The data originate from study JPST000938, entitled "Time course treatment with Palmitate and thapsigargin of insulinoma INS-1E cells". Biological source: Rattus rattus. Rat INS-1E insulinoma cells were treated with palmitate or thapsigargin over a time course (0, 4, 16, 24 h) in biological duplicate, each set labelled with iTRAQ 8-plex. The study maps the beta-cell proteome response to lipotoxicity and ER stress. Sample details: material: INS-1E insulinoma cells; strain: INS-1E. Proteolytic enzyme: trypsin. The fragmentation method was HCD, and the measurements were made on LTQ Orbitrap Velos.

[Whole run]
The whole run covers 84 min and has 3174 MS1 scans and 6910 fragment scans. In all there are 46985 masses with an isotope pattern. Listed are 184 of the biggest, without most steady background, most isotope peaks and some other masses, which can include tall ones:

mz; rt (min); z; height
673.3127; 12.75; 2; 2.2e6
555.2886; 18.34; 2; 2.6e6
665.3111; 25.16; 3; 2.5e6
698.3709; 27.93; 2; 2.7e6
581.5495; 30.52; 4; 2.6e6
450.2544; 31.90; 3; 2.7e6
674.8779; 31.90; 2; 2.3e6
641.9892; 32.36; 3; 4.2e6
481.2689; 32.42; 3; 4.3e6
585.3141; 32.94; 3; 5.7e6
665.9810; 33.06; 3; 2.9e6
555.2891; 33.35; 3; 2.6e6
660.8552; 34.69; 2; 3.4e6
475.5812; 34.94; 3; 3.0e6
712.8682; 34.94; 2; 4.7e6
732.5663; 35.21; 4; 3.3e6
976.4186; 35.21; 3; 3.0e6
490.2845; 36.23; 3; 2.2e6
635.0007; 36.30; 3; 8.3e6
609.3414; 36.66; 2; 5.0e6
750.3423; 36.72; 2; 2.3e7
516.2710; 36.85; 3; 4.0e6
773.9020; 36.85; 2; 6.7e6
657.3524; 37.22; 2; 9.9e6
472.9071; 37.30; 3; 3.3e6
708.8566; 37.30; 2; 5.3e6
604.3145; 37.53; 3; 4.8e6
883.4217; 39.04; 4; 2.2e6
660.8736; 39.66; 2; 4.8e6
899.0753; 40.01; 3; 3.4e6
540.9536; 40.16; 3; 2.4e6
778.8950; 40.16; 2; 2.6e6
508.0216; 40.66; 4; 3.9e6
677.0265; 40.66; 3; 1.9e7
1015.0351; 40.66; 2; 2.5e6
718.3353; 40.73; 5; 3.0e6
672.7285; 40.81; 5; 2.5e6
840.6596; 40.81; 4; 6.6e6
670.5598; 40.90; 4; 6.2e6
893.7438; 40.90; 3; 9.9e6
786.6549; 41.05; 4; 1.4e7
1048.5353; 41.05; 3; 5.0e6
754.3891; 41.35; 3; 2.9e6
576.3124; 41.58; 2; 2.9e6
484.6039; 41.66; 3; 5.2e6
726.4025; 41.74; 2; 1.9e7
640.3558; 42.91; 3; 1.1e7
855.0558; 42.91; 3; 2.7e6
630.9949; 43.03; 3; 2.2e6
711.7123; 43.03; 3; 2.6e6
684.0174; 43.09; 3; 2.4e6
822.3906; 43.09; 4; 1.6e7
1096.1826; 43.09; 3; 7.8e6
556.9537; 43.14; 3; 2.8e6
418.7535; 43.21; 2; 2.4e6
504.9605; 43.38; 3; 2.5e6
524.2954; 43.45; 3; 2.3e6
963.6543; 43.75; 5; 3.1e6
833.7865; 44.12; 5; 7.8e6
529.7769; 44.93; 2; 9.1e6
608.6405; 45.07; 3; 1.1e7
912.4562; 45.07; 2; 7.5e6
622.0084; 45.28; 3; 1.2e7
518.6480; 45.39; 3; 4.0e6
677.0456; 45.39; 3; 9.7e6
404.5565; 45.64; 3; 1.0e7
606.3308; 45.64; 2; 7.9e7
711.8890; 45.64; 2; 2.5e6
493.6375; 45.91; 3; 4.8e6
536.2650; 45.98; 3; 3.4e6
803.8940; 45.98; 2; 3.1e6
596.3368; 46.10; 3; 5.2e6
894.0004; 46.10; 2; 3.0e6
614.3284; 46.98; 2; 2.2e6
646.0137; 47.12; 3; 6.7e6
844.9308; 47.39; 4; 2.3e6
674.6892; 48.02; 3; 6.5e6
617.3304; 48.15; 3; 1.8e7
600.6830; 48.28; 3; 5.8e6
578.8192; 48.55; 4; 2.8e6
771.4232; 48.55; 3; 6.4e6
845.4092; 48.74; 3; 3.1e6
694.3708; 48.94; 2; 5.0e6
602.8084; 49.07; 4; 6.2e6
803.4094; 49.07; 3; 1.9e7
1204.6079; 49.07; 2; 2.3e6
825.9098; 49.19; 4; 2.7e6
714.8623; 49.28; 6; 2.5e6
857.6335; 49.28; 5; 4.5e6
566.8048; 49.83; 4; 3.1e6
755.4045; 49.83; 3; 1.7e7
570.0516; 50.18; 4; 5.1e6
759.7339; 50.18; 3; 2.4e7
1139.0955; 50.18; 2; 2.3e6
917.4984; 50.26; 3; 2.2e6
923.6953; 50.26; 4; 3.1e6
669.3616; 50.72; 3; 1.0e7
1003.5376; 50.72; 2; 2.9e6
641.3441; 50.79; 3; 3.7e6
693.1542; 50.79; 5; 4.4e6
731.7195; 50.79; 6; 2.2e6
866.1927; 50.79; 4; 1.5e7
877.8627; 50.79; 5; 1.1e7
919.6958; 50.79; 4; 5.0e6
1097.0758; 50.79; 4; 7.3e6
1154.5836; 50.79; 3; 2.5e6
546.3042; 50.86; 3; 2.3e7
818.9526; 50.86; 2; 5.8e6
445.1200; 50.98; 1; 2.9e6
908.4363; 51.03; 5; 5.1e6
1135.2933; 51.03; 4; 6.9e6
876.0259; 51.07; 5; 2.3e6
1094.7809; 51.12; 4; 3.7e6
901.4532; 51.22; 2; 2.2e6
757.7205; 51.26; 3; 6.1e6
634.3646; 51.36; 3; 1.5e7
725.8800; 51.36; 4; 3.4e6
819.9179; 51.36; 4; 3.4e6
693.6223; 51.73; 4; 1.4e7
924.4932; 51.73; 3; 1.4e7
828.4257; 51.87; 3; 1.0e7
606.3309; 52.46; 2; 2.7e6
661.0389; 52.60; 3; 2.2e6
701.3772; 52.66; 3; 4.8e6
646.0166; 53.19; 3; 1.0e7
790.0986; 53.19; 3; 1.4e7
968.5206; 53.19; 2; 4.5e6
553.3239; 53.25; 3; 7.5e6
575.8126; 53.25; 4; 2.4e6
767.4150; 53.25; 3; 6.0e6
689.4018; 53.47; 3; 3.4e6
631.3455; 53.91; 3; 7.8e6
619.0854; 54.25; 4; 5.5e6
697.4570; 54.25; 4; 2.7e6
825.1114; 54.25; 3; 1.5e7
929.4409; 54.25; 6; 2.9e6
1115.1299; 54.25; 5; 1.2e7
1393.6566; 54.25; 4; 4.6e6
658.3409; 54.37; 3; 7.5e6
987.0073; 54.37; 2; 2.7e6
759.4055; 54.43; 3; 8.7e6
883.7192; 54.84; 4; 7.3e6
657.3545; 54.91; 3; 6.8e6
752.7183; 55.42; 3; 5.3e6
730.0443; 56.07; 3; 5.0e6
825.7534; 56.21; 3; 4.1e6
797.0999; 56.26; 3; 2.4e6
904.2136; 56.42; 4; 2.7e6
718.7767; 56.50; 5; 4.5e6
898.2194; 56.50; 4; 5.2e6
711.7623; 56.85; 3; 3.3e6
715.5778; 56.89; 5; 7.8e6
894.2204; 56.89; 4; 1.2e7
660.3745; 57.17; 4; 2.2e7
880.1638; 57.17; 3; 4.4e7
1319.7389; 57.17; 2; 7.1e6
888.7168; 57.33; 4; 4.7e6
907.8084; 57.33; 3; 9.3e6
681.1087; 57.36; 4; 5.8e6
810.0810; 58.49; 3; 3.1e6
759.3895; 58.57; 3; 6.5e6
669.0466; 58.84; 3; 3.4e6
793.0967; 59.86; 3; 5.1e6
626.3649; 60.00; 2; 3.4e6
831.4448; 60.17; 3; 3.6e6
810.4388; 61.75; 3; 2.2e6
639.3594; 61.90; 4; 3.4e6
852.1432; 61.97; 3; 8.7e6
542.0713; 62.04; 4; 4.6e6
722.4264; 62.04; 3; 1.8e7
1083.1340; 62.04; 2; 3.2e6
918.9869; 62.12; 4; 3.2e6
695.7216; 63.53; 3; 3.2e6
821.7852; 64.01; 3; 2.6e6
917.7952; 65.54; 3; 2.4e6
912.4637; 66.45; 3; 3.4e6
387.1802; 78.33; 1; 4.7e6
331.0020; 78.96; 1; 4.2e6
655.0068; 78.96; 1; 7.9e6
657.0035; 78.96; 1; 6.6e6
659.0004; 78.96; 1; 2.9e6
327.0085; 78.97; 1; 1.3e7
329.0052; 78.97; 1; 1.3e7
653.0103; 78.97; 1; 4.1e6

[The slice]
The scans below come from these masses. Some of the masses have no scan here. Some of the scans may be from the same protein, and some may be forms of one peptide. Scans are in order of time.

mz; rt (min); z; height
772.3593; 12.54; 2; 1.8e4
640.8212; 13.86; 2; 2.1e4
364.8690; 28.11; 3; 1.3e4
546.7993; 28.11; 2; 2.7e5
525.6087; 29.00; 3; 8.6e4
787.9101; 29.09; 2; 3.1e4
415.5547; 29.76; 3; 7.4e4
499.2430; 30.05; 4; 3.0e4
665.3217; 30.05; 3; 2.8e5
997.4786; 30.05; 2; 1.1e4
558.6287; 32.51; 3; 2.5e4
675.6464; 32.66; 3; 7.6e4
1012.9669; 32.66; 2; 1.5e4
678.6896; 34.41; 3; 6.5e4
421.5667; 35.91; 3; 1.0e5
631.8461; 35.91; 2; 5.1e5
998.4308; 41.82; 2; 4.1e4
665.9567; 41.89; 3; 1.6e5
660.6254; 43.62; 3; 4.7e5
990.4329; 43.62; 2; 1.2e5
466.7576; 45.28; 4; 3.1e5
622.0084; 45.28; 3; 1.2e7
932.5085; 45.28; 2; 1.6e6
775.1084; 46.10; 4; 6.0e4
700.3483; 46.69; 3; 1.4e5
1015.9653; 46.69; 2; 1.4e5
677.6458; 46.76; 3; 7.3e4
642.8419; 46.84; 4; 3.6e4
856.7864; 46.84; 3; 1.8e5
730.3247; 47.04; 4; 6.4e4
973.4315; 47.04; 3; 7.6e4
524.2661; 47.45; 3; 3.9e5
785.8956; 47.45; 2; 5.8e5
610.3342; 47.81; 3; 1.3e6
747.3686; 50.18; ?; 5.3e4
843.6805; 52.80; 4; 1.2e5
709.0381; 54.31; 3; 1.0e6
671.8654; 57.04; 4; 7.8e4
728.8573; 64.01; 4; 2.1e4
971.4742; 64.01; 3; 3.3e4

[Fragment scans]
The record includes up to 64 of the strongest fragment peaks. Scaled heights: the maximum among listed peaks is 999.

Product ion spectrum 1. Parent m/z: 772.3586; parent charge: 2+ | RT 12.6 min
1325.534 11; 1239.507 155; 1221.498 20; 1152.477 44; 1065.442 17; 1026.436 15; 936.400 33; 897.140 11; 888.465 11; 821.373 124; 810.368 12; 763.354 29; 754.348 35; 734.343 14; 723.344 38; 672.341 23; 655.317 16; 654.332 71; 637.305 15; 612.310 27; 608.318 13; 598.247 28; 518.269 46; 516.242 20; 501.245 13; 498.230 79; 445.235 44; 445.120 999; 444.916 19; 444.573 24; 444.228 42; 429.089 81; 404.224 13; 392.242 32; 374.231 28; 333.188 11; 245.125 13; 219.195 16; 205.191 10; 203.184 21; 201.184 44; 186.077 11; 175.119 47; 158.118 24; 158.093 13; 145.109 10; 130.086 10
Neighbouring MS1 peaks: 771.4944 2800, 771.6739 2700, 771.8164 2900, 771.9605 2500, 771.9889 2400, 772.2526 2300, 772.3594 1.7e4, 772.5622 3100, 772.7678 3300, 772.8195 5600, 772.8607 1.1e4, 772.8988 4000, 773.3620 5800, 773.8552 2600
Peptide call: [+304.2054]-SSEDSSENAASR (confident)
From: Nuclear receptor co-repressor 1 (Ncor1, A0ABK0M011, Rattus norvegicus)
Annotated peaks:
158.093 y1-NH3
175.119 y1
245.125 y2-NH3
333.188 y3
392.242 b1
404.224 y4
501.245 y5-NH3
518.269 y5
608.318 b3
723.344 b4
734.343 y7
763.354 parent-H2O^2
810.368 b5
821.373 y8
936.400 y9
1065.442 y10
1152.477 y11

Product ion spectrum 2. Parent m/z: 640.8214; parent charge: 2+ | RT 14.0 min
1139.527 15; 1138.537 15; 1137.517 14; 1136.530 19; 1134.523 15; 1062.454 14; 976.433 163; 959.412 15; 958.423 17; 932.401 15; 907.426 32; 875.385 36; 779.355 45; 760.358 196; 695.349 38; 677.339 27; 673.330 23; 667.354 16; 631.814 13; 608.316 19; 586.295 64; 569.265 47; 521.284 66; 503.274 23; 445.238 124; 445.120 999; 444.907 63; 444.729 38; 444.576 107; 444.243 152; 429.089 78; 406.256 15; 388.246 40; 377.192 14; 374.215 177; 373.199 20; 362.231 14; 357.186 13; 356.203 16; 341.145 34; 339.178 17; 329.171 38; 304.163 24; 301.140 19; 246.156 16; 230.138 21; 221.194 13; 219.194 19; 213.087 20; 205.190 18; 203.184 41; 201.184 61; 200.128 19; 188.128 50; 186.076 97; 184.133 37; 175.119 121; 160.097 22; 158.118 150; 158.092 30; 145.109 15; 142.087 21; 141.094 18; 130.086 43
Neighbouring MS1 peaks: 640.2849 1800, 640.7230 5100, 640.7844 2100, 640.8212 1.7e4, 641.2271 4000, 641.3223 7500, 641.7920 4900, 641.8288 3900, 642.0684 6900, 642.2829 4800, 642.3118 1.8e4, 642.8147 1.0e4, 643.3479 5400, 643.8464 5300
Peptide call: [+304.2054]-TDSSPN[+0.9840]QAR (confident)
From: Polypyrimidine tract-binding protein 1 (Ptbp1, Q00438, Rattus norvegicus)
Annotated peaks:
158.092 y1-NH3
175.119 y1
246.156 y2
341.145 PN[+0.9840]Q internal
356.203 y3-H2O
357.186 y3-NH3
374.215 y3
406.256 b1
503.274 b2-H2O
521.284 b2
569.265 y5-NH3
586.295 y5
608.316 b3
631.814 parent-H2O^2
667.354 a4
673.330 y6
677.339 b4-H2O
695.349 b4
760.358 y7
875.385 y8
907.426 b6

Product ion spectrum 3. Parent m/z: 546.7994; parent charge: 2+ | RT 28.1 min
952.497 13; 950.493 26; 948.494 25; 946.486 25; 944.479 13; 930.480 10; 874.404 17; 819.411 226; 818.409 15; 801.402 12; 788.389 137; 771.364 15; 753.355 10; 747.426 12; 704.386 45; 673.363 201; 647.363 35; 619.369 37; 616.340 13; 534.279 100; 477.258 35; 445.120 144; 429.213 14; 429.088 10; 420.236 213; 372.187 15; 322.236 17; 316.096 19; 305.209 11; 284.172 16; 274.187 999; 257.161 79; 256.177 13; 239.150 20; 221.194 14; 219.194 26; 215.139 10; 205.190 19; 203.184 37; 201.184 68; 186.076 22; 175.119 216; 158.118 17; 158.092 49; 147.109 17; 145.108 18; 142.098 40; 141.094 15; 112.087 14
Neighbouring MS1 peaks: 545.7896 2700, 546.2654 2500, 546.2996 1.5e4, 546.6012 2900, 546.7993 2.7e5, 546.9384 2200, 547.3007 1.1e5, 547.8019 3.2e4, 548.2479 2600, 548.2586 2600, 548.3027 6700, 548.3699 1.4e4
Peptide call: [+304.2054]-DGGLGDVR (confident)
From: Enhancer of polycomb homolog (Epc1, A0A8I6GEL3, Rattus norvegicus)
Annotated peaks:
112.087 R-NH3 immonium
158.092 y1-NH3
175.119 y1
256.177 y2-H2O
257.161 y2-NH3
274.187 y2
305.209 cleaved tag
372.187 y3-NH3
420.236 b1
429.213 y4-NH3
477.258 b2
534.279 b3
616.340 y6
619.369 a4
647.363 b4
673.363 y7
704.386 b5
801.402 b6-H2O
819.411 b6

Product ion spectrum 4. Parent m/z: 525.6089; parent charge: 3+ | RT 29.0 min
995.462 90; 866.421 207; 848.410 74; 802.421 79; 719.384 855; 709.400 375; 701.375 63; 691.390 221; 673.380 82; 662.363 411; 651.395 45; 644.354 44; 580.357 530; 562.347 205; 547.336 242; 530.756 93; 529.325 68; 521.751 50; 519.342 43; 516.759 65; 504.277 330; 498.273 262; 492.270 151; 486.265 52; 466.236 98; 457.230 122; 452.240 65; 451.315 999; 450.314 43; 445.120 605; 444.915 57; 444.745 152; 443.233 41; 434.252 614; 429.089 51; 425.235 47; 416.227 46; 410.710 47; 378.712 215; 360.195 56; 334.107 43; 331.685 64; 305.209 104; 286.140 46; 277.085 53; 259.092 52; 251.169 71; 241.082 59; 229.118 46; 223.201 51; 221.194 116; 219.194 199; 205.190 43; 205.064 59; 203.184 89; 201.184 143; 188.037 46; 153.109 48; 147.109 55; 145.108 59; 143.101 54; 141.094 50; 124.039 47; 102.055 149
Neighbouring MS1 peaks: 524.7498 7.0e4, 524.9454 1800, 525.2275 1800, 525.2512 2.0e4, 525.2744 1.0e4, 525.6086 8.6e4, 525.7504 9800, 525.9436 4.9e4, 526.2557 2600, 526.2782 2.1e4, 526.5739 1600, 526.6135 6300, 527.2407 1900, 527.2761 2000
Peptide call: [+304.2054]-ELDGM[+15.9949]EEK[+304.2054] (probable)
From: Unconventional myosin-XIX (Myo19, D3Z8I9, Rattus norvegicus)
Annotated peaks:
102.055 E immonium
205.064 GM[+15.9949] internal
229.118 LD internal
241.082 EE-H2O internal
259.092 EE internal
277.085 M[+15.9949]E internal
286.140 LDG internal
305.209 cleaved tag
334.107 GM[+15.9949]E internal
425.235 y5-CH4SO^2
434.252 b1
451.315 y1
457.230 y5^2
504.277 parent-CH4SO^3
519.342 a2
529.325 b2-H2O
547.336 b2
562.347 y2-H2O
580.357 y2
644.354 b3-H2O
662.363 b3
691.390 y3-H2O
701.375 b4-H2O
709.400 y3
719.384 b4
802.421 b5-CH4SO
848.410 b5-H2O
866.421 b5
995.462 b6

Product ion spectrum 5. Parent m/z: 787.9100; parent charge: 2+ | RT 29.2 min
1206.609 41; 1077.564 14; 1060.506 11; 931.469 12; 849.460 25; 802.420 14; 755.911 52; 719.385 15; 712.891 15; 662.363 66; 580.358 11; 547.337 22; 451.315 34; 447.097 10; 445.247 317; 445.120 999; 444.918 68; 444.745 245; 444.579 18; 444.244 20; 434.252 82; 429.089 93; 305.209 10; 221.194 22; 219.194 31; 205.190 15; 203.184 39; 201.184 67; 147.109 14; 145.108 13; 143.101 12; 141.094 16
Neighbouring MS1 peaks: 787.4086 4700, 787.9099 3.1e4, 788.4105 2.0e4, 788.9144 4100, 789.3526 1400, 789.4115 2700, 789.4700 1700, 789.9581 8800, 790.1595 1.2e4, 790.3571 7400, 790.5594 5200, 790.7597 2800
The same neutral mass as scan 4, at another charge and at about the same time. Recurring here: that scan's b1, b2, b3, b4, y1 and y2.
Peptide call: [+304.2054]-ELDGM[+15.9949]EEK[+304.2054] (probable)
From: Unconventional myosin-XIX (Myo19, D3Z8I9, Rattus norvegicus)
Annotated peaks:
305.209 cleaved tag
434.252 b1
451.315 y1
547.337 b2
580.358 y2
662.363 b3
719.385 b4
755.911 parent-CH4SO^2
802.420 b5-CH4SO
849.460 y5-CH4SO
931.469 b6-CH4SO
1060.506 b7-CH4SO
1077.564 y7-CH4SO

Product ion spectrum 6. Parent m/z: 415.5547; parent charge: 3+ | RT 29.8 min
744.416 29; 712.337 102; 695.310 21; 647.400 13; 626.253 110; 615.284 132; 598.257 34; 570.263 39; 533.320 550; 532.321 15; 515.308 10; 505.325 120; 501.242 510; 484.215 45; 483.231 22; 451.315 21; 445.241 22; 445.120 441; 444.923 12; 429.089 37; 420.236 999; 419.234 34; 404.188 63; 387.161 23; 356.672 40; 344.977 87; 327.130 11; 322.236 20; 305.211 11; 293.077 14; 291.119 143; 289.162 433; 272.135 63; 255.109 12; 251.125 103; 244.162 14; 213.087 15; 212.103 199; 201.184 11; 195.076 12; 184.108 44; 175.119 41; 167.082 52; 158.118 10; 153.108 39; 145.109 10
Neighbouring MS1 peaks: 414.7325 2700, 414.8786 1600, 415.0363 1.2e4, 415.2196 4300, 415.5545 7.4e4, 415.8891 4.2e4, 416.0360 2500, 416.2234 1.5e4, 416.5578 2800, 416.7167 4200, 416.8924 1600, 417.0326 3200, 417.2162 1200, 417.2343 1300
Peptide call: [+304.2054]-DLPNPDNR (confident)
From: Transcription factor 20 (Tcf20, A0A8I5YBI4, Rattus norvegicus)
Annotated peaks:
175.119 y1
184.108 PN-CO internal
212.103 PN internal
213.087 PD internal
251.125 y4^2
272.135 y2-NH3
289.162 y2
305.211 cleaved tag
327.130 NPD internal
356.672 y6^2
387.161 y3-NH3
404.188 y3
420.236 b1
483.231 y4-H2O
484.215 y4-NH3
501.242 y4
505.325 a2
515.308 b2-H2O
533.320 b2
598.257 y5-NH3
615.284 y5
695.310 y6-NH3
712.337 y6
744.416 b4

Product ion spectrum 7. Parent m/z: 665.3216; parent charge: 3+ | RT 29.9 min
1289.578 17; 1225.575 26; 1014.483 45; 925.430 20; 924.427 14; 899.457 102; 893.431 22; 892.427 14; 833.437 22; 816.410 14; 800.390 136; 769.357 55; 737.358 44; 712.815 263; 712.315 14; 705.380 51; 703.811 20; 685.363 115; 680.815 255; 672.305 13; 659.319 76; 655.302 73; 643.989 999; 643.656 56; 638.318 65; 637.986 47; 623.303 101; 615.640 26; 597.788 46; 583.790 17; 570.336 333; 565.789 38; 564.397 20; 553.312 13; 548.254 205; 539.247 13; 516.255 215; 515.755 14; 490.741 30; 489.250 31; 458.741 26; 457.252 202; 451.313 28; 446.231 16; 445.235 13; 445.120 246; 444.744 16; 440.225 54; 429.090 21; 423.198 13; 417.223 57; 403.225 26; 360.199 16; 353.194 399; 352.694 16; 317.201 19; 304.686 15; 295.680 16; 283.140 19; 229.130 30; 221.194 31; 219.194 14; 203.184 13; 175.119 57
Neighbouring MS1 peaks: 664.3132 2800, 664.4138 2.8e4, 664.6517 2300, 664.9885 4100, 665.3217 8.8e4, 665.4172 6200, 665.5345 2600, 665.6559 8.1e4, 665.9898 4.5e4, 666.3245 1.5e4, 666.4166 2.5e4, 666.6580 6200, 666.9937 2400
Peptide call: [+304.2054]-REDQM[+15.9949]DVDDLPGQR (confident)
From: Surfeit 2 (Surf2, A6JTJ3, Rattus norvegicus)
Annotated peaks:
175.119 y1
229.130 y4^2
283.140 PGQ internal
295.680 b2^2
353.194 b3^2
360.199 y3
417.223 b4^2
440.225 y4-NH3
457.252 y4
490.741 b5^2
539.247 b6-H2O^2
548.254 b6^2
553.312 y5-NH3
570.336 y5
597.788 b7^2
643.989 parent-CH4SO^3
655.302 b8^2
659.319 parent-H2O^3
685.363 y6
703.811 b9-H2O^2
705.380 b3
712.815 b9^2
769.357 b10^2
800.390 y7
816.410 b4-NH3
833.437 b4
899.457 y8
1014.483 y9
1225.575 y11-CH4SO
1289.578 y11

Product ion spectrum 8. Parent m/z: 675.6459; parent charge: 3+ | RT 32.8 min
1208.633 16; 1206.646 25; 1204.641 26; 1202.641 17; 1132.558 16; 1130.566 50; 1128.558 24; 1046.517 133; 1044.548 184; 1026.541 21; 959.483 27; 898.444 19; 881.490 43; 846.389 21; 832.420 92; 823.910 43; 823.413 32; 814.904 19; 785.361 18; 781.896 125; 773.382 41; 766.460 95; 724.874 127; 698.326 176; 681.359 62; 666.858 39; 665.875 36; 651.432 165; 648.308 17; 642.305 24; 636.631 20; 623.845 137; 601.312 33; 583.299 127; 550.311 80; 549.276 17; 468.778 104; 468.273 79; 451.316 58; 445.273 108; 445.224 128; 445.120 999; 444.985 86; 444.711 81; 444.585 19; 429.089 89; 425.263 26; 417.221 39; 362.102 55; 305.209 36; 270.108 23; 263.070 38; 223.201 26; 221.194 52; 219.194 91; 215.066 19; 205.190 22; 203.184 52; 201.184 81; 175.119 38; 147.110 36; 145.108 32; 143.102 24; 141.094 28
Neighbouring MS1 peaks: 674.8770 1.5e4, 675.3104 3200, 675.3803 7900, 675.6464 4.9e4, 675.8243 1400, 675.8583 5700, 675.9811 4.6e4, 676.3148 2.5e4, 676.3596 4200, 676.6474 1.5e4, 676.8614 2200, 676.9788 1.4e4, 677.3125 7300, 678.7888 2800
Peptide call: [+42.0106]-GDM[+15.9949]TNSDFYSK[+304.2054]NQR (confident)
From: Plasma membrane calcium-transporting ATPase 2 (Atp2b2, P11506, Rattus norvegicus)
Annotated peaks:
175.119 y1
215.066 b2
305.209 cleaved tag
362.102 b3
417.221 y3
425.263 y4^2
468.778 y5^2
550.311 y6^2
623.845 y7^2
681.359 y8^2
724.874 y9^2
773.382 y10-NH3^2
781.896 y10^2
823.413 y11-H2O^2
823.910 y11-NH3^2
832.420 y11^2

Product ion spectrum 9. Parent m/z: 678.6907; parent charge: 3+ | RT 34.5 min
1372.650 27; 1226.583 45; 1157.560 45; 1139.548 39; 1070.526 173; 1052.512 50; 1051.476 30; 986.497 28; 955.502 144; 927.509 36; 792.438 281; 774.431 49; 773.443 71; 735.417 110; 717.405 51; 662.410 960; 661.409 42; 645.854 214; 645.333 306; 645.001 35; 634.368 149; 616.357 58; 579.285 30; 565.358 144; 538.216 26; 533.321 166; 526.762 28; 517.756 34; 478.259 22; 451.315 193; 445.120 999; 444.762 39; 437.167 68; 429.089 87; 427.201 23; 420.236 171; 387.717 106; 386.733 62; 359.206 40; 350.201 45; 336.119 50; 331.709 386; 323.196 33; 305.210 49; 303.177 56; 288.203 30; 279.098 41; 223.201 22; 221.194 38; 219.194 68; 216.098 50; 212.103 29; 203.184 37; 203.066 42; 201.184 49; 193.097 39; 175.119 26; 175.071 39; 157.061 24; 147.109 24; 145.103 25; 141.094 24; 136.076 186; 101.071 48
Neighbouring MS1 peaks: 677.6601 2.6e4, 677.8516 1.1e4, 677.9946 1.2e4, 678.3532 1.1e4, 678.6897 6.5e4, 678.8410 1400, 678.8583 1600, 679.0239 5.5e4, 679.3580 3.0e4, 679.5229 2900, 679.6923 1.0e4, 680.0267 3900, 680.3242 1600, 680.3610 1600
Peptide call: [+304.2054]-DITTGYDSSQPNK[+304.2054] (confident)
From: RCG40012, isoform CRA_a (Pgm2l1, A6I6M0, Rattus norvegicus)
Annotated peaks:
101.071 Q immonium
136.076 Y immonium
157.061 SS-H2O internal
175.071 SS internal
203.066 DS internal
212.103 PN internal
216.098 SQ internal
279.098 YD internal
305.210 cleaved tag
323.196 y3-NH3^2
331.709 y3^2
336.119 GYD internal
420.236 b1
437.167 TGYD internal
451.315 y1
533.321 b2
565.358 y2
616.357 b3-H2O
634.368 b3
662.410 y3
717.405 b4-H2O
735.417 b4
773.443 y4-NH3
774.431 b5-H2O
792.438 b5
927.509 a6
955.502 b6
1052.512 b7-H2O
1070.526 b7
1139.548 b8-H2O
1157.560 b8
1226.583 b9-H2O
1372.650 b10

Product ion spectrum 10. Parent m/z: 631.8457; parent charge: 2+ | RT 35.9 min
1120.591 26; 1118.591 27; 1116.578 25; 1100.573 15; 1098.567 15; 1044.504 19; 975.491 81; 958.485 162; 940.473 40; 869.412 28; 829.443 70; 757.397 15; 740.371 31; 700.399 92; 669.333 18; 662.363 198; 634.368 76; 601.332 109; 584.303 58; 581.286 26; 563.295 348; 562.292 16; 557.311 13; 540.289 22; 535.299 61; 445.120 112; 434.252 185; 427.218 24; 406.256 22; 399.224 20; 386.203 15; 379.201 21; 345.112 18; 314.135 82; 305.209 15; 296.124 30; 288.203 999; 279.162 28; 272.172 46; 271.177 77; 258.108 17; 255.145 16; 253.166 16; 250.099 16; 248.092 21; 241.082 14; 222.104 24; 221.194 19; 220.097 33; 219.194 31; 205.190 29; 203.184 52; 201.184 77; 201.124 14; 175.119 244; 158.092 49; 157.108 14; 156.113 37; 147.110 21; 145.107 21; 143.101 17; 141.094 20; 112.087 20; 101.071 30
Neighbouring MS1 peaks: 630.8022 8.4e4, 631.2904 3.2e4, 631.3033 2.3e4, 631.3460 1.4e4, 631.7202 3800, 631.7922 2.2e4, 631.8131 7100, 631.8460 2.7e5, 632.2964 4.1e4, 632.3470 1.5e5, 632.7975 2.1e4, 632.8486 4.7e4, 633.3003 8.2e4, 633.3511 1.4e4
Peptide call: [+304.2054]-EEVPTDLR (confident)
From: BSD domain containing 1 (Bsdc1, A0A8I6AS17, Rattus norvegicus)
Annotated peaks:
112.087 R-NH3 immonium
157.108 y1-H2O
158.092 y1-NH3
175.119 y1
271.177 y2-NH3
288.203 y2
296.124 PTD-H2O internal
305.209 cleaved tag
314.135 PTD internal
386.203 y3-NH3
406.256 a1
427.218 EVPT internal
434.252 b1
535.299 a2
563.295 b2
584.303 y5-NH3
601.332 y5
634.368 a3
662.363 b3
700.399 y6
829.443 y7
975.491 b6

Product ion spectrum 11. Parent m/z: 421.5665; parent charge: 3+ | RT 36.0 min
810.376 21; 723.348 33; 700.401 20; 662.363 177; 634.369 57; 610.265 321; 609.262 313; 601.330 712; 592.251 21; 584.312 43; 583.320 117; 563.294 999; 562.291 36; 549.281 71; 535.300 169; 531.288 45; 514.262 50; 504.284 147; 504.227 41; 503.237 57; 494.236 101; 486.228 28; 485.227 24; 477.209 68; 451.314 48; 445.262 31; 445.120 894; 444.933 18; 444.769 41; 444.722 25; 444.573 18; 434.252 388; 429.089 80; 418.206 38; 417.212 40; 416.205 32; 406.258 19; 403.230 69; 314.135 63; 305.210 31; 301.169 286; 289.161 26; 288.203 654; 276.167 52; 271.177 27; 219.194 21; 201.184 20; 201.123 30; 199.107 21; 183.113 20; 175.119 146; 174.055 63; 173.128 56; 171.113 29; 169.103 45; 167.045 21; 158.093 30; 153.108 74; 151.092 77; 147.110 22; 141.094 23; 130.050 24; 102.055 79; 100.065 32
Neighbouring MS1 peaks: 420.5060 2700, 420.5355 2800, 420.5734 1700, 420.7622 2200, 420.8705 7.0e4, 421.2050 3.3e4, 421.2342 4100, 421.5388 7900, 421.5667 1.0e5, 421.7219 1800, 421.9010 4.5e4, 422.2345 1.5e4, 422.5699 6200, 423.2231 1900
Same neutral mass as scan 10, at another charge and at about the same time. Recurring here: scan 10's b1, b2, b3, y1, y2, y5 and y6.
Peptide call: [+304.2054]-EEVPTDLR (confident)
From: BSD domain containing 1 (Bsdc1, A0A8I6AS17, Rattus norvegicus)
Annotated peaks:
102.055 E immonium
158.093 y1-NH3
171.113 PT-CO internal
175.119 y1
199.107 PT internal
271.177 y2-NH3
288.203 y2
301.169 y5^2
305.210 cleaved tag
314.135 PTD internal
403.230 y3
406.258 a1
434.252 b1
504.284 y4
535.300 a2
563.294 b2
583.320 y5-H2O
584.312 y5-NH3
601.330 y5
634.369 a3
662.363 b3
700.401 y6

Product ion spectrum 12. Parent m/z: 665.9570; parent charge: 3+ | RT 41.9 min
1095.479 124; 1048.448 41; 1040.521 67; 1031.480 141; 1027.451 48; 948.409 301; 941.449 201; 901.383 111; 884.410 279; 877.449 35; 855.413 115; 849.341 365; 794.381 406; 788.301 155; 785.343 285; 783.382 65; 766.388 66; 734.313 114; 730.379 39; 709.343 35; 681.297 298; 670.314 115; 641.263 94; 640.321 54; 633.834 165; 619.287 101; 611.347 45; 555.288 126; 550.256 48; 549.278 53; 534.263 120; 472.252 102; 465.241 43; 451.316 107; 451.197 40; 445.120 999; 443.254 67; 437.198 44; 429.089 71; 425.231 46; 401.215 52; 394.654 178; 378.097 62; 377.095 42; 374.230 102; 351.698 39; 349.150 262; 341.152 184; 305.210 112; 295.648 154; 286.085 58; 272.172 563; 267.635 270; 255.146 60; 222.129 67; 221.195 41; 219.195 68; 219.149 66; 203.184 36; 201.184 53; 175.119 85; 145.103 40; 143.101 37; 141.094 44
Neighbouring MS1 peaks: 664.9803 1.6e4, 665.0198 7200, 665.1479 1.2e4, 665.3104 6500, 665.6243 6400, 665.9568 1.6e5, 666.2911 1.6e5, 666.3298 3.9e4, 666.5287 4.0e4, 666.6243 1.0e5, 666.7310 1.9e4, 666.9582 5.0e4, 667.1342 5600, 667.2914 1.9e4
Peptide call: [+304.2054]-C[+57.0215]C[+57.0215]M[+31.9898]LFVDDM[+15.9949]AEPR (probable)
From: Cell cycle and apoptosis regulator 2 (Ccar2, F1LM55, Rattus norvegicus)
Annotated peaks:
175.119 y1
255.146 y2-NH3
272.172 y2
305.210 cleaved tag
378.097 DDM[+15.9949] internal
401.215 y3
465.241 b1
472.252 y4
555.288 y5-CH4SO
619.287 y5
670.314 y6-CH4SO
734.313 y6
785.343 y7-CH4SO
788.301 b3
849.341 y7
884.410 y8-CH4SO
901.383 b4
948.409 y8
1031.480 y9-CH4SO
1048.448 b5
1095.479 y9

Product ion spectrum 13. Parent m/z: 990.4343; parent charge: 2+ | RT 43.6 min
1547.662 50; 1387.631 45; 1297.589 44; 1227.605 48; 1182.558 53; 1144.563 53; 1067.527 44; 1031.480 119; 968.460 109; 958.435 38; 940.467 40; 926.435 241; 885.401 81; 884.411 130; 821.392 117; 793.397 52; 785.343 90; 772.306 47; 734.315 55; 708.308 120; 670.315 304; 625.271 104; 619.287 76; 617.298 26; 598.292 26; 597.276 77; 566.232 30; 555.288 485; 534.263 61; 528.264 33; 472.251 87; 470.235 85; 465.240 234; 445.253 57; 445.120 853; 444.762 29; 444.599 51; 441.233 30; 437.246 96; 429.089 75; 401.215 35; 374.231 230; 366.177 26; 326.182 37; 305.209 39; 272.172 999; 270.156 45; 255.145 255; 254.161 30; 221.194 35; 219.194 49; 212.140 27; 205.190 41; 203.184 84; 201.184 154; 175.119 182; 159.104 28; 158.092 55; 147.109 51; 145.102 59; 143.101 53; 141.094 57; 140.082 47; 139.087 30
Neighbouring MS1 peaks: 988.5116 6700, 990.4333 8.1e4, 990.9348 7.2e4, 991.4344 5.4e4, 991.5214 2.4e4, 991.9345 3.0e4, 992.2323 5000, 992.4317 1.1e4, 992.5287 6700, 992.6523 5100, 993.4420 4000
Compared with scan 12, this peptide measures about 16.00 Da lighter. Shared peaks include that scan's b1, y1, y2, y3, y4, y5 and y6. Shifted by that mass: scan 12's b3 to 772.306, b4 to 885.401.
Peptide call: [+304.2054]-C[+57.0215]C[+57.0215]M[+15.9949]LFVDDM[+15.9949]AEPR (confident)
From: Cell cycle and apoptosis regulator 2 (Ccar2, F1LM55, Rattus norvegicus)
Annotated peaks:
158.092 y1-NH3
175.119 y1
254.161 y2-H2O
255.145 y2-NH3
272.172 y2
305.209 cleaved tag
401.215 y3
437.246 a1
465.240 b1
472.251 y4
555.288 y5-CH4SO
597.276 a2
619.287 y5
625.271 b2
670.315 y6-CH4SO
708.308 b3-CH4SO
734.315 y6
772.306 b3
785.343 y7-CH4SO
821.392 b4-CH4SO
884.411 y8-CH4SO
885.401 b4
958.435 parent-CH4SO^2
968.460 b5-CH4SO
1031.480 y9-CH4SO
1067.527 b6-CH4SO
1144.563 y10-CH4SO
1182.558 b7-CH4SO
1297.589 b8-CH4SO

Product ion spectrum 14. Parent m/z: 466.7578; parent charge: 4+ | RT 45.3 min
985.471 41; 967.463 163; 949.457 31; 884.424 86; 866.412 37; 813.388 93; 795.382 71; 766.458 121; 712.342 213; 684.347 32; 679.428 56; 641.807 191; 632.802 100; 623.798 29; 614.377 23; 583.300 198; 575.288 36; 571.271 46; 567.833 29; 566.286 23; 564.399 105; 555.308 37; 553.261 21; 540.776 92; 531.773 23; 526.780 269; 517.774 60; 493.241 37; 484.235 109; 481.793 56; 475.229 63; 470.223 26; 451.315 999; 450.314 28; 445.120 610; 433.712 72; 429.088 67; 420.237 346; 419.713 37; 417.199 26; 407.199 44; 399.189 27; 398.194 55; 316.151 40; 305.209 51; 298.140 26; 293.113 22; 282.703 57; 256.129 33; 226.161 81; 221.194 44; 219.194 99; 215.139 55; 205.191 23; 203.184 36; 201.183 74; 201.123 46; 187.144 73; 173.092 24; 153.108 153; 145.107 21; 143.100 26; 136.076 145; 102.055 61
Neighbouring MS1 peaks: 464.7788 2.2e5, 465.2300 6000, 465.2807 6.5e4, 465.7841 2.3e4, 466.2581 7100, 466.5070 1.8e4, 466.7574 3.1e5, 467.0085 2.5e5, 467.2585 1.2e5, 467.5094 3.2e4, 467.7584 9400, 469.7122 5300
Peptide call: [+304.2054]-DYETATLSDIK[+304.2054] (confident)
From: Alpha-actinin-4 (Actn4, Q9QXQ0, Rattus norvegicus)
Annotated peaks:
102.055 E immonium
136.076 Y immonium
173.092 TA internal
187.144 TL-CO internal
201.123 LS internal
215.139 TL internal
226.161 y1^2
282.703 y2^2
293.113 YE internal
298.140 LSD-H2O internal
305.209 cleaved tag
316.151 LSD internal
417.199 TLSD internal
420.237 b1
451.315 y1
481.793 y6-H2O^2
555.308 a2
564.399 y2
567.833 y8-H2O^2
583.300 b2
679.428 y3
684.347 a3
712.342 b3
766.458 y4
795.382 b4-H2O
813.388 b4
866.412 b5-H2O
884.424 b5
967.463 b6-H2O
985.471 b6

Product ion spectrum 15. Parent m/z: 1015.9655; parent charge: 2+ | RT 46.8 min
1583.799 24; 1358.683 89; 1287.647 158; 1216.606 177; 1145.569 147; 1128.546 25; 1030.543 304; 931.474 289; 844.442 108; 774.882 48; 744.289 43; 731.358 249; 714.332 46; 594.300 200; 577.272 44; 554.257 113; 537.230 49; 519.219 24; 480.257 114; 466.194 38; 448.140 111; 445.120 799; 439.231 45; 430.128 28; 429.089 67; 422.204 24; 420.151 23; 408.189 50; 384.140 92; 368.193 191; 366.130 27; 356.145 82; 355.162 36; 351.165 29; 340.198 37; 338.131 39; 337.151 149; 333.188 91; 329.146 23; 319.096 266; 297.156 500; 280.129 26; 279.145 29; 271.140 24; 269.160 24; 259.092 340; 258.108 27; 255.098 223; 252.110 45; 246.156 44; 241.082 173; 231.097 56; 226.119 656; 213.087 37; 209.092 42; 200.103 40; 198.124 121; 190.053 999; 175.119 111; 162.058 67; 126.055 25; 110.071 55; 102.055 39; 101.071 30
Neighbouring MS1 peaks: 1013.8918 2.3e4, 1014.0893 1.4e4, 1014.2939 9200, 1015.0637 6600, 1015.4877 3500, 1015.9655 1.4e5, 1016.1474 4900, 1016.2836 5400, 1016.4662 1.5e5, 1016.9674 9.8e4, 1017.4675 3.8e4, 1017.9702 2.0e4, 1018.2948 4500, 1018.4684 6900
Peptide call: [+42.0106]-M[+15.9949]EEPQAAADVSLHNFSAR (confident)
From: RCG44200, isoform CRA_a (rCG_44200, A6J7G3, Rattus norvegicus)
Annotated peaks:
101.071 Q immonium
102.055 E immonium
110.071 H immonium
162.058 a1
175.119 y1
190.053 b1
198.124 PQ-CO internal
200.103 QA internal
226.119 PQ internal
231.097 EE-CO internal
241.082 EE-H2O internal
246.156 y2
252.110 HN internal
255.098 b2-CH4SO
258.108 AAD internal
259.092 EE internal
271.140 QAA internal
297.156 PQA internal
319.096 b2
329.146 AAAD internal
333.188 y3
337.151 EPQ-H2O internal
338.131 EEP-H2O internal
355.162 EPQ internal
356.145 EEP internal
368.193 PQAA internal
384.140 b3-CH4SO
430.128 b3-H2O
439.231 PQAAA internal
448.140 b3
480.257 y4
554.257 PQAAAD internal
577.272 y5-NH3
594.300 y5
714.332 y6-NH3
731.358 y6
744.289 b6
844.442 y7
931.474 y8
1030.543 y9
1128.546 y10-NH3
1145.569 y10
1216.606 y11
1287.647 y12
1358.683 y13
1583.799 y15

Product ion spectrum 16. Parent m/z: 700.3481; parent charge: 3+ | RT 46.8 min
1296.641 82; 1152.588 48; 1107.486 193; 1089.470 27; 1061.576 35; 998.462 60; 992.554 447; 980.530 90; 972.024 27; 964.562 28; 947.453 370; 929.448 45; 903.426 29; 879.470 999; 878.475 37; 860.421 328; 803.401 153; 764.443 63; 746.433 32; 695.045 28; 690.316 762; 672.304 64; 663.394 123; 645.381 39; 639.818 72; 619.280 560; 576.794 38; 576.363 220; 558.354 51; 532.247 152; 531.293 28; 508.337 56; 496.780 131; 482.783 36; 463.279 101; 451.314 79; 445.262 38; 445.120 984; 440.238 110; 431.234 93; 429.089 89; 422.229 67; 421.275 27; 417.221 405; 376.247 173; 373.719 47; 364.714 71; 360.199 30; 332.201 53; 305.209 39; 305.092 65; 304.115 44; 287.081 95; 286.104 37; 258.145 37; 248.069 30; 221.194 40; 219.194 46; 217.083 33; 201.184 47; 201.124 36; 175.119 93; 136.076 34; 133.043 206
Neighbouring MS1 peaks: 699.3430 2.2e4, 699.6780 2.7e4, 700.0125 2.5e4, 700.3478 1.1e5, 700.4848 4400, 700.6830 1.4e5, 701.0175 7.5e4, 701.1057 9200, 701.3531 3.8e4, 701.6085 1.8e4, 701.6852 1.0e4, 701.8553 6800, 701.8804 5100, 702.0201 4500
Peptide call: [+304.2054]-ASLSTDIC[+57.0215]SGLASDGGGAR (confident)
From: non-specific serine/threonine protein kinase (Wnk2, A0A0G2KAS8, Rattus norvegicus)
Annotated peaks:
133.043 C(cam) immonium
175.119 y1
201.124 SL internal
217.083 TD internal
248.069 C[+57.0215]S internal
258.145 SGL internal
286.104 STD-H2O internal
287.081 C[+57.0215]SG-H2O internal
304.115 STD internal
305.092 C[+57.0215]SG internal
305.209 cleaved tag
360.199 y4
376.247 b1
417.221 y5
463.279 b2
532.247 y6
558.354 b3-H2O
576.363 b3
619.280 y7
645.381 b4-H2O
663.394 b4
672.304 y8-H2O
690.316 y8
746.433 b5-H2O
764.443 b5
803.401 y9
860.421 y10
879.470 b6
929.448 y11-H2O
947.453 y11
964.562 a7
992.554 b7
1089.470 y12-H2O
1107.486 y12
1152.588 b8
1296.641 b10

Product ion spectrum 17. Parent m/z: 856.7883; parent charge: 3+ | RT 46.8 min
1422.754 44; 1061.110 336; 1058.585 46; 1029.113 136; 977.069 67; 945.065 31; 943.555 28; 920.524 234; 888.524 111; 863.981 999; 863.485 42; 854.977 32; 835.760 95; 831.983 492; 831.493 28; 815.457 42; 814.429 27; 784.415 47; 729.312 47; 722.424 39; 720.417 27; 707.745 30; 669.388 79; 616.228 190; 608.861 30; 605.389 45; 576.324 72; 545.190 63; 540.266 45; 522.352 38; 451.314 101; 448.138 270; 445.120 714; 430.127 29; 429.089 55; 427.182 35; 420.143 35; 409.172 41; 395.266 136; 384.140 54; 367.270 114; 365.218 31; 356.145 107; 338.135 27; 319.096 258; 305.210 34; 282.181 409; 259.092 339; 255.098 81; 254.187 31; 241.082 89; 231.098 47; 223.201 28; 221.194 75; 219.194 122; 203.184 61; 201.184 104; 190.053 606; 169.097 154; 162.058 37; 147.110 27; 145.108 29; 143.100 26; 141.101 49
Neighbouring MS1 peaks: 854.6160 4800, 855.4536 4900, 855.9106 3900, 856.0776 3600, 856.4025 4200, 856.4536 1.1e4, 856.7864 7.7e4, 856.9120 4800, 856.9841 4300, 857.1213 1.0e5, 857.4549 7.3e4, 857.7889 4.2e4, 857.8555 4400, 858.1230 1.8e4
Peptide call: [+42.0106]-M[+15.9949]EEPALLPGENIK[+304.2054]DM[+15.9949]AK[+304.2054] (confident)
From: Phosphatidylinositol-3,5-bisphosphate 3-phosphatase MTMR2 (Mtmr2, A6JN73, Rattus norvegicus)
Annotated peaks:
141.101 PA-CO internal
162.058 a1
169.097 PA internal
190.053 b1
231.098 EE-CO internal
241.082 EE-H2O internal
255.098 b2-CH4SO
259.092 EE internal
282.181 PAL internal
305.210 cleaved tag
319.096 b2
338.135 EEP-H2O internal
356.145 EEP internal
384.140 b3-CH4SO
395.266 PALL internal
420.143 a3
427.182 EEPA internal
430.127 b3-H2O
448.138 b3
451.314 y1
522.352 y2
545.190 b4
605.389 y3-CH4SO
608.861 y5^2
616.228 b5
669.388 y3
707.745 y14^3
720.417 y4-CH4SO
722.424 y7^2
729.312 b6
784.415 y4
815.457 y9^2
831.983 y10-CH4SO^2
854.977 y10-H2O^2
863.981 y10^2
888.524 y11-CH4SO^2
920.524 y11^2
943.555 PGENIK[+304.2054] internal
945.065 y12-CH4SO^2
977.069 y12^2
1029.113 y14-CH4SO^2
1061.110 y14^2

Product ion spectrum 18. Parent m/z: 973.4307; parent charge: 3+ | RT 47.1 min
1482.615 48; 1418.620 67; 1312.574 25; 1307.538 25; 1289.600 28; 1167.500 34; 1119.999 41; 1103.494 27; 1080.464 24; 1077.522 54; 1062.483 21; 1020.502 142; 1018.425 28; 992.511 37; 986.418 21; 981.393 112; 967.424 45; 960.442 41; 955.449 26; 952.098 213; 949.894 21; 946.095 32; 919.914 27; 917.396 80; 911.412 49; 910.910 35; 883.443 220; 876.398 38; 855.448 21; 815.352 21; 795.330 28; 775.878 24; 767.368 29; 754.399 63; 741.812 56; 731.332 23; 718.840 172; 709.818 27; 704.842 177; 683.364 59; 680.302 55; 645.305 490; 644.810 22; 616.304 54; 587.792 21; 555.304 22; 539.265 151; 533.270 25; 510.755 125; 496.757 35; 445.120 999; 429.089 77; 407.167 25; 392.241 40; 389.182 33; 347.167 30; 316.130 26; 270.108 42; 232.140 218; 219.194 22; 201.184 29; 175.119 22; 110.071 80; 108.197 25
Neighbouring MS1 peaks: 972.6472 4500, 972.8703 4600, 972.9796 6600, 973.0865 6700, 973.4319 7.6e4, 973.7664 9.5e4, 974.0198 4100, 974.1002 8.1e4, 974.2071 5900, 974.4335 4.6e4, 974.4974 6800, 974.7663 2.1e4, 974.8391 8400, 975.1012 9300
Peptide call: [+304.2054]-SYQAEHGPDFPW[+31.9898]SVGEDM[+15.9949]SVDGR (probable)
From: Phosphatidylserine lipase ABHD16A (Abhd16a, Q6MG55, Rattus norvegicus)
Annotated peaks:
110.071 H immonium
175.119 y1
232.140 y2
270.108 GPD internal
316.130 PW[+31.9898] internal
347.167 y3
392.241 b1
407.167 HGPD internal
510.755 b6^2
533.270 y5
539.265 b7^2
555.304 b2
587.792 b8^2
616.304 y6-CH4SO
645.305 b9^2
680.302 y6
683.364 b3
709.818 y13-CH4SO^2
718.840 b10^2
731.332 y7-CH4SO
741.812 y13^2
754.399 b4
767.368 b11^2
795.330 y7
815.352 y14^2
855.448 a5
876.398 b12^2
883.443 b5
910.910 b13-H2O^2
911.412 b13-NH3^2
917.396 y9-CH4SO
919.914 b13^2
949.894 y17^2
952.098 parent-CH4SO^3
960.442 b14-H2O^2
967.424 parent-H2O^3
981.393 y9
986.418 y18-CH4SO^2
992.511 a6
1018.425 y18^2
1020.502 b6
1062.483 b16^2
1077.522 b7
1080.464 y10
1103.494 y11-CH4SO
1119.999 b17^2
1167.500 y11
1289.600 b9
1418.620 y13-CH4SO
1482.615 y13

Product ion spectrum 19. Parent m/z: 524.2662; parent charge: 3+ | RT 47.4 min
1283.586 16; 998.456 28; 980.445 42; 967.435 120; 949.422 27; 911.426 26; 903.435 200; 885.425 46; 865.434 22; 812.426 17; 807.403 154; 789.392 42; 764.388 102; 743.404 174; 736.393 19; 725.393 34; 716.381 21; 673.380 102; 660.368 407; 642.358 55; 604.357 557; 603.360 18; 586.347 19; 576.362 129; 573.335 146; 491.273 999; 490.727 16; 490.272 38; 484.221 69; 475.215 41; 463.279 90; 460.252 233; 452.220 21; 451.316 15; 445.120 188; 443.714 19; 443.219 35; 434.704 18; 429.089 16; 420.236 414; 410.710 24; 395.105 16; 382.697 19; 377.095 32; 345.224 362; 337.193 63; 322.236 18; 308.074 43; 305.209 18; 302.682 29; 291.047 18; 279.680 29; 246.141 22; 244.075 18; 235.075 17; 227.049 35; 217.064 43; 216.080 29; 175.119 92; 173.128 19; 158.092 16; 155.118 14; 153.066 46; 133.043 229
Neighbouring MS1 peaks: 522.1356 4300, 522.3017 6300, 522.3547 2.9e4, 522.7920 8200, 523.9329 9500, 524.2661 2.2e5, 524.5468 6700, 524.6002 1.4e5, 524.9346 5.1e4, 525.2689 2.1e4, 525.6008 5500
Peptide call: [+304.2054]-DAIC[+57.0215]M[+15.9949]SLDGLR (confident)
From: ARFGEF family member 3 (Arfgef3, A0A8I5ZMK5, Rattus norvegicus)
Annotated peaks:
133.043 C(cam) immonium
158.092 y1-NH3
175.119 y1
217.064 M[+15.9949]S-H2O internal
235.075 M[+15.9949]S internal
305.209 cleaved tag
308.074 C[+57.0215]M[+15.9949] internal
345.224 y3
377.095 C[+57.0215]M[+15.9949]S-H2O internal
395.105 C[+57.0215]M[+15.9949]S internal
420.236 b1
452.220 y8-CH4SO^2
460.252 y4
463.279 a2
475.215 y8-H2O^2
484.221 y8^2
491.273 b2
573.335 y5
576.362 a3
586.347 b3-H2O
604.357 b3
642.358 y6-H2O
660.368 y6
736.393 a4
743.404 y7-CH4SO
764.388 b4
789.392 y7-H2O
807.403 y7
903.435 y8-CH4SO
911.426 b5
949.422 y8-H2O
967.435 y8
980.445 b6-H2O
998.456 b6
1283.586 b9

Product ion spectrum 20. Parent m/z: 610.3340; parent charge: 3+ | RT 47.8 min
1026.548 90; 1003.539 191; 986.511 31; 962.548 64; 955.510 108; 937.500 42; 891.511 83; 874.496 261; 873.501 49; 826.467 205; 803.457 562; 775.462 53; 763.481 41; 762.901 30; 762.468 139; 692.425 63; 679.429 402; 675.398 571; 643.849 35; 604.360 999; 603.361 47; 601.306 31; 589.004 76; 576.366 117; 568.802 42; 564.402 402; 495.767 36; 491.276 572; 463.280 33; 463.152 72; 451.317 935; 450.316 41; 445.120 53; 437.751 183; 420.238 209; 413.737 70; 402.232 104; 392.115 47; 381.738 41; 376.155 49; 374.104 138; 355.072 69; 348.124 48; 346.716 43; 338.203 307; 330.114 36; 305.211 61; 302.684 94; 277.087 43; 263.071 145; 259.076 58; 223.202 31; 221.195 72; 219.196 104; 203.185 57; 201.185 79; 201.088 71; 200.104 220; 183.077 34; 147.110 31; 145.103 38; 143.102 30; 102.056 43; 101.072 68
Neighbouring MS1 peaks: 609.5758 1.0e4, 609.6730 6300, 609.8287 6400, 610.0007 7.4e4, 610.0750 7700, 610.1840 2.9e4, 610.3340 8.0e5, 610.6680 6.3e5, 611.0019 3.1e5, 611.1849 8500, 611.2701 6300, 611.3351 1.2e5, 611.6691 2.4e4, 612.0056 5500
Peptide call: [+304.2054]-DAIAQAEM[+15.9949]DLK[+304.2054] (confident)
From: Calcium uniporter protein (Mcu, A6K3V1, Rattus norvegicus)
Annotated peaks:
101.072 Q immonium
102.056 E immonium
183.077 AE-H2O internal
200.104 AQ internal
201.088 AE internal
259.076 EM[+15.9949]-H2O internal
263.071 M[+15.9949]D internal
277.087 EM[+15.9949] internal
305.211 cleaved tag
330.114 AEM[+15.9949]-H2O internal
348.124 AEM[+15.9949] internal
374.104 EM[+15.9949]D-H2O internal
376.155 M[+15.9949]DL internal
381.738 y4-CH4SO^2
392.115 EM[+15.9949]D internal
413.737 y4^2
420.238 b1
451.317 y1
463.152 AEM[+15.9949]D internal
463.280 a2
491.276 b2
564.402 y2
568.802 y7-H2O^2
576.366 a3
589.004 parent-CH4SO^3
604.360 b3
675.398 b4
679.429 y3
762.468 y4-CH4SO
763.481 y4-CH4SO iso1
775.462 a5
803.457 b5
826.467 y4
874.496 b6
891.511 y5-CH4SO
937.500 y5-H2O
955.510 y5
962.548 y6-CH4SO
986.511 b7-NH3
1003.539 b7
1026.548 y6

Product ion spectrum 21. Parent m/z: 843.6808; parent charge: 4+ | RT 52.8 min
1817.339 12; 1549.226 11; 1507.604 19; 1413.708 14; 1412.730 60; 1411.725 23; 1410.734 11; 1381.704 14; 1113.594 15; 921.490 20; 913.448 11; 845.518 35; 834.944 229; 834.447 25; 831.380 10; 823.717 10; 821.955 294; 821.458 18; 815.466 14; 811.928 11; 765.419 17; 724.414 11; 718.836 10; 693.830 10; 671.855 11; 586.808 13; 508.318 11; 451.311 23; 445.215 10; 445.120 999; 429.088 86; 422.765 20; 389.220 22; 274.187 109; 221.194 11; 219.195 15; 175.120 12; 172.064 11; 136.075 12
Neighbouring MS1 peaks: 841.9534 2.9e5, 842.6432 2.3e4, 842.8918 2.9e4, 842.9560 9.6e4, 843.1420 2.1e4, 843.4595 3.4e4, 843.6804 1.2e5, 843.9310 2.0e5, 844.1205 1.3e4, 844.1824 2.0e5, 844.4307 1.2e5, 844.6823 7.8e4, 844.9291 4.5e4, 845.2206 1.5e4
Peptide call: no reliable match

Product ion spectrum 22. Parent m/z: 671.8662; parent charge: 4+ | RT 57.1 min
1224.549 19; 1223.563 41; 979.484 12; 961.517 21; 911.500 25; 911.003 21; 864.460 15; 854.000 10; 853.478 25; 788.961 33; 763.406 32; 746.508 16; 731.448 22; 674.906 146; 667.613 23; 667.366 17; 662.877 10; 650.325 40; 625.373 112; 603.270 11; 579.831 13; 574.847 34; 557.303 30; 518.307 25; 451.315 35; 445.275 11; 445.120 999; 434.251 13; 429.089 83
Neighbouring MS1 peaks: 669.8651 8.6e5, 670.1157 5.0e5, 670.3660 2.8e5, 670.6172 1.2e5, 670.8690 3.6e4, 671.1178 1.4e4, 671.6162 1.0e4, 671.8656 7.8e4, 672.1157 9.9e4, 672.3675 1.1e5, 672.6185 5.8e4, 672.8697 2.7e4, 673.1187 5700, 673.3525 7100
Peptide call: [+304.2054]-ESELTDEDIVTILERGEK[+304.2054] (confident)
From: SWI/SNF related, matrix associated, actin dependent regulator of chromatin, subfamily a, member 1 (Smarca1, A0A8I5YCJ3, Rattus norvegicus)
Annotated peaks:
434.251 b1
451.315 y1
518.307 y6^2
574.847 y7^2
625.373 y8^2
650.325 b3
667.366 parent-H2O^4
667.613 parent-NH3^4
674.906 y9^2
731.448 y10^2
763.406 b4
788.961 y11^2
853.478 y12^2
864.460 b5
911.003 y13^2
911.500 y13^2 iso1
961.517 y14^2
979.484 b6
1223.563 b8
1224.549 b8 iso1

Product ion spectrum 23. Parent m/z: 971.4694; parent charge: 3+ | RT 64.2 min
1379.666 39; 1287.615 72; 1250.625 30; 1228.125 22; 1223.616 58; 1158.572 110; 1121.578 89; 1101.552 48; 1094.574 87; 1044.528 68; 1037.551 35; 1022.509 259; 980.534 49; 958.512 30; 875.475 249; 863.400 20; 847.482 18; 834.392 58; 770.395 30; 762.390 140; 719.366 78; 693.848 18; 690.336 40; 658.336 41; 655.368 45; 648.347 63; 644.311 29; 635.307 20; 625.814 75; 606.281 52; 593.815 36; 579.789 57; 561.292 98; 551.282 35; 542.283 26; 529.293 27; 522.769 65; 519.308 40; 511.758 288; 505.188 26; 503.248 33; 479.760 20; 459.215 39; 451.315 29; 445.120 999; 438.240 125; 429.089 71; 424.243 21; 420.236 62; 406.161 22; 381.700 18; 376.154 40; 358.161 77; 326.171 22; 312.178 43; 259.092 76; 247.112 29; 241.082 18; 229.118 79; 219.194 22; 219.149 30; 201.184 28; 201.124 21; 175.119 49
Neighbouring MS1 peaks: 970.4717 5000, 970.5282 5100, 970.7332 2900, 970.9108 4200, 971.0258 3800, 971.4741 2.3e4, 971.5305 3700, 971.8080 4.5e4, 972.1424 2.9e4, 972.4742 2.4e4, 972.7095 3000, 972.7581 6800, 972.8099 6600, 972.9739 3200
Peptide call: [+304.2054]-DVENIM[+15.9949]VEEFVEGGPLDLFM[+15.9949]HR (confident)
From: Tyrosine-protein kinase (Jak1, A6JRN2, Rattus norvegicus)
Annotated peaks:
175.119 y1
312.178 y2
326.171 PLD internal
358.161 VEE internal
376.154 M[+15.9949]VE internal
406.161 EEF internal
420.236 b1
459.215 y3
519.308 b2
522.769 y8^2
542.283 y4-CH4SO
551.282 y9^2
579.789 y10^2
606.281 y4
635.307 y11-H2O^2
644.311 y11^2
648.347 b3
655.368 y5-CH4SO
693.848 y12^2
719.366 y5
762.390 b4
770.395 y6-CH4SO
834.392 y6
847.482 a5
875.475 b5
958.512 b6-CH4SO
980.534 y8-CH4SO
1022.509 b6
1037.551 y9-CH4SO
1044.528 y8
1094.574 y10-CH4SO
1101.552 y9
1121.578 b7
1158.572 y10
1223.616 y11-CH4SO
1250.625 b8
1287.615 y11
1379.666 b9

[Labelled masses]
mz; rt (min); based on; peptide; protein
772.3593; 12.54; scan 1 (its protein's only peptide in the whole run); [+304.2054]-SSEDSSENAASR; Ncor1 (rests on one peptide)
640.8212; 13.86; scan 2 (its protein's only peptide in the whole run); [+304.2054]-TDSSPN[+0.9840]QAR; Ptbp1 (rests on one peptide)
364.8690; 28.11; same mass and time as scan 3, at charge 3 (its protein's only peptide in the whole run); [+304.2054]-DGGLGDVR; Epc1 (rests on one peptide)
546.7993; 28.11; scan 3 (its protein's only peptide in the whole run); [+304.2054]-DGGLGDVR; Epc1 (rests on one peptide)
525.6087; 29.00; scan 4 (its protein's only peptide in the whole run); [+304.2054]-ELDGM[+15.9949]EEK[+304.2054]; Myo19 (rests on one peptide)
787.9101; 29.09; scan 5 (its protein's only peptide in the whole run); [+304.2054]-ELDGM[+15.9949]EEK[+304.2054]; Myo19 (rests on one peptide)
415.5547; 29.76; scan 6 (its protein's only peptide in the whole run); [+304.2054]-DLPNPDNR; Tcf20 (rests on one peptide)
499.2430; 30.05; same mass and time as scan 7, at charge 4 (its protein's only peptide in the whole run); [+304.2054]-REDQM[+15.9949]DVDDLPGQR; Surf2 (rests on one peptide)
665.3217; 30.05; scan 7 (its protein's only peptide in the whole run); [+304.2054]-REDQM[+15.9949]DVDDLPGQR; Surf2 (rests on one peptide)
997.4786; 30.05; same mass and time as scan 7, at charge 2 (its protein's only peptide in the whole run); [+304.2054]-REDQM[+15.9949]DVDDLPGQR; Surf2 (rests on one peptide)
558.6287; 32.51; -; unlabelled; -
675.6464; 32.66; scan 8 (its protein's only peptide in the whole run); [+42.0106]-GDM[+15.9949]TNSDFYSK[+304.2054]NQR; Atp2b2 (rests on one peptide)
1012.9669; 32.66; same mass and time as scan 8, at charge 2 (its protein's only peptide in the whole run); [+42.0106]-GDM[+15.9949]TNSDFYSK[+304.2054]NQR; Atp2b2 (rests on one peptide)
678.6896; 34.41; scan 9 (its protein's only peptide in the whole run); [+304.2054]-DITTGYDSSQPNK[+304.2054]; Pgm2l1 (rests on one peptide)
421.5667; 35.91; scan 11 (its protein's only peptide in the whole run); [+304.2054]-EEVPTDLR; Bsdc1 (rests on one peptide)
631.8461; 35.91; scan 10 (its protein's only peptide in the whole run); [+304.2054]-EEVPTDLR; Bsdc1 (rests on one peptide)
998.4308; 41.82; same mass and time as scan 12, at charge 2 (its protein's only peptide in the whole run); [+304.2054]-C[+57.0215]C[+57.0215]M[+31.9898]LFVDDM[+15.9949]AEPR; Ccar2 (rests on one peptide)
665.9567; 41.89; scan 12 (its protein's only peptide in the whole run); [+304.2054]-C[+57.0215]C[+57.0215]M[+31.9898]LFVDDM[+15.9949]AEPR; Ccar2 (rests on one peptide)
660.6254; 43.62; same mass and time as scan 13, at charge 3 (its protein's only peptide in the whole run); [+304.2054]-C[+57.0215]C[+57.0215]M[+15.9949]LFVDDM[+15.9949]AEPR; Ccar2 (rests on one peptide)
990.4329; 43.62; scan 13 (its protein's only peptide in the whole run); [+304.2054]-C[+57.0215]C[+57.0215]M[+15.9949]LFVDDM[+15.9949]AEPR; Ccar2 (rests on one peptide)
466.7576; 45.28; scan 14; [+304.2054]-DYETATLSDIK[+304.2054]; Actn4
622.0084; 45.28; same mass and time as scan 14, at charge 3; [+304.2054]-DYETATLSDIK[+304.2054]; Actn4
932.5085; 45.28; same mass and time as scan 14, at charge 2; [+304.2054]-DYETATLSDIK[+304.2054]; Actn4
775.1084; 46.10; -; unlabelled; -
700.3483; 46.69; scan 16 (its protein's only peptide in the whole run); [+304.2054]-ASLSTDIC[+57.0215]SGLASDGGGAR; Wnk2 (rests on one peptide)
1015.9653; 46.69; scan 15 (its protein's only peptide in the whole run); [+42.0106]-M[+15.9949]EEPQAAADVSLHNFSAR; RCG44200, isoform CRA_a (A6J7G3) (rests on one peptide)
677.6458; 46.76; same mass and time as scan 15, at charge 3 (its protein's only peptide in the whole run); [+42.0106]-M[+15.9949]EEPQAAADVSLHNFSAR; RCG44200, isoform CRA_a (A6J7G3) (rests on one peptide)
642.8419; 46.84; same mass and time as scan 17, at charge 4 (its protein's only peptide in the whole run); [+42.0106]-M[+15.9949]EEPALLPGENIK[+304.2054]DM[+15.9949]AK[+304.2054]; Mtmr2 (rests on one peptide)
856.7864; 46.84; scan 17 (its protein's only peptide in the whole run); [+42.0106]-M[+15.9949]EEPALLPGENIK[+304.2054]DM[+15.9949]AK[+304.2054]; Mtmr2 (rests on one peptide)
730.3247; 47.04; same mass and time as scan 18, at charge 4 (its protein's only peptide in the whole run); [+304.2054]-SYQAEHGPDFPW[+31.9898]SVGEDM[+15.9949]SVDGR; Abhd16a (rests on one peptide)
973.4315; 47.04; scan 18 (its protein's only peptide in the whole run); [+304.2054]-SYQAEHGPDFPW[+31.9898]SVGEDM[+15.9949]SVDGR; Abhd16a (rests on one peptide)
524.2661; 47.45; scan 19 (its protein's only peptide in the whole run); [+304.2054]-DAIC[+57.0215]M[+15.9949]SLDGLR; Arfgef3 (rests on one peptide)
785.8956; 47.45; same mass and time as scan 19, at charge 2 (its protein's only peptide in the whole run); [+304.2054]-DAIC[+57.0215]M[+15.9949]SLDGLR; Arfgef3 (rests on one peptide)
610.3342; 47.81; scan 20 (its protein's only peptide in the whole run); [+304.2054]-DAIAQAEM[+15.9949]DLK[+304.2054]; Mcu (rests on one peptide)
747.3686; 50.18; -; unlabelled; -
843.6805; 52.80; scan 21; unlabelled; -
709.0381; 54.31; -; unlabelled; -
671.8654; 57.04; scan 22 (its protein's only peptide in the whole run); [+304.2054]-ESELTDEDIVTILERGEK[+304.2054]; Smarca1 (rests on one peptide)
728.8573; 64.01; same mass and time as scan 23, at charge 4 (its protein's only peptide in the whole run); [+304.2054]-DVENIM[+15.9949]VEEFVEGGPLDLFM[+15.9949]HR; Jak1 (rests on one peptide)
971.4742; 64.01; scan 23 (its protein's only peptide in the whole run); [+304.2054]-DVENIM[+15.9949]VEEFVEGGPLDLFM[+15.9949]HR; Jak1 (rests on one peptide)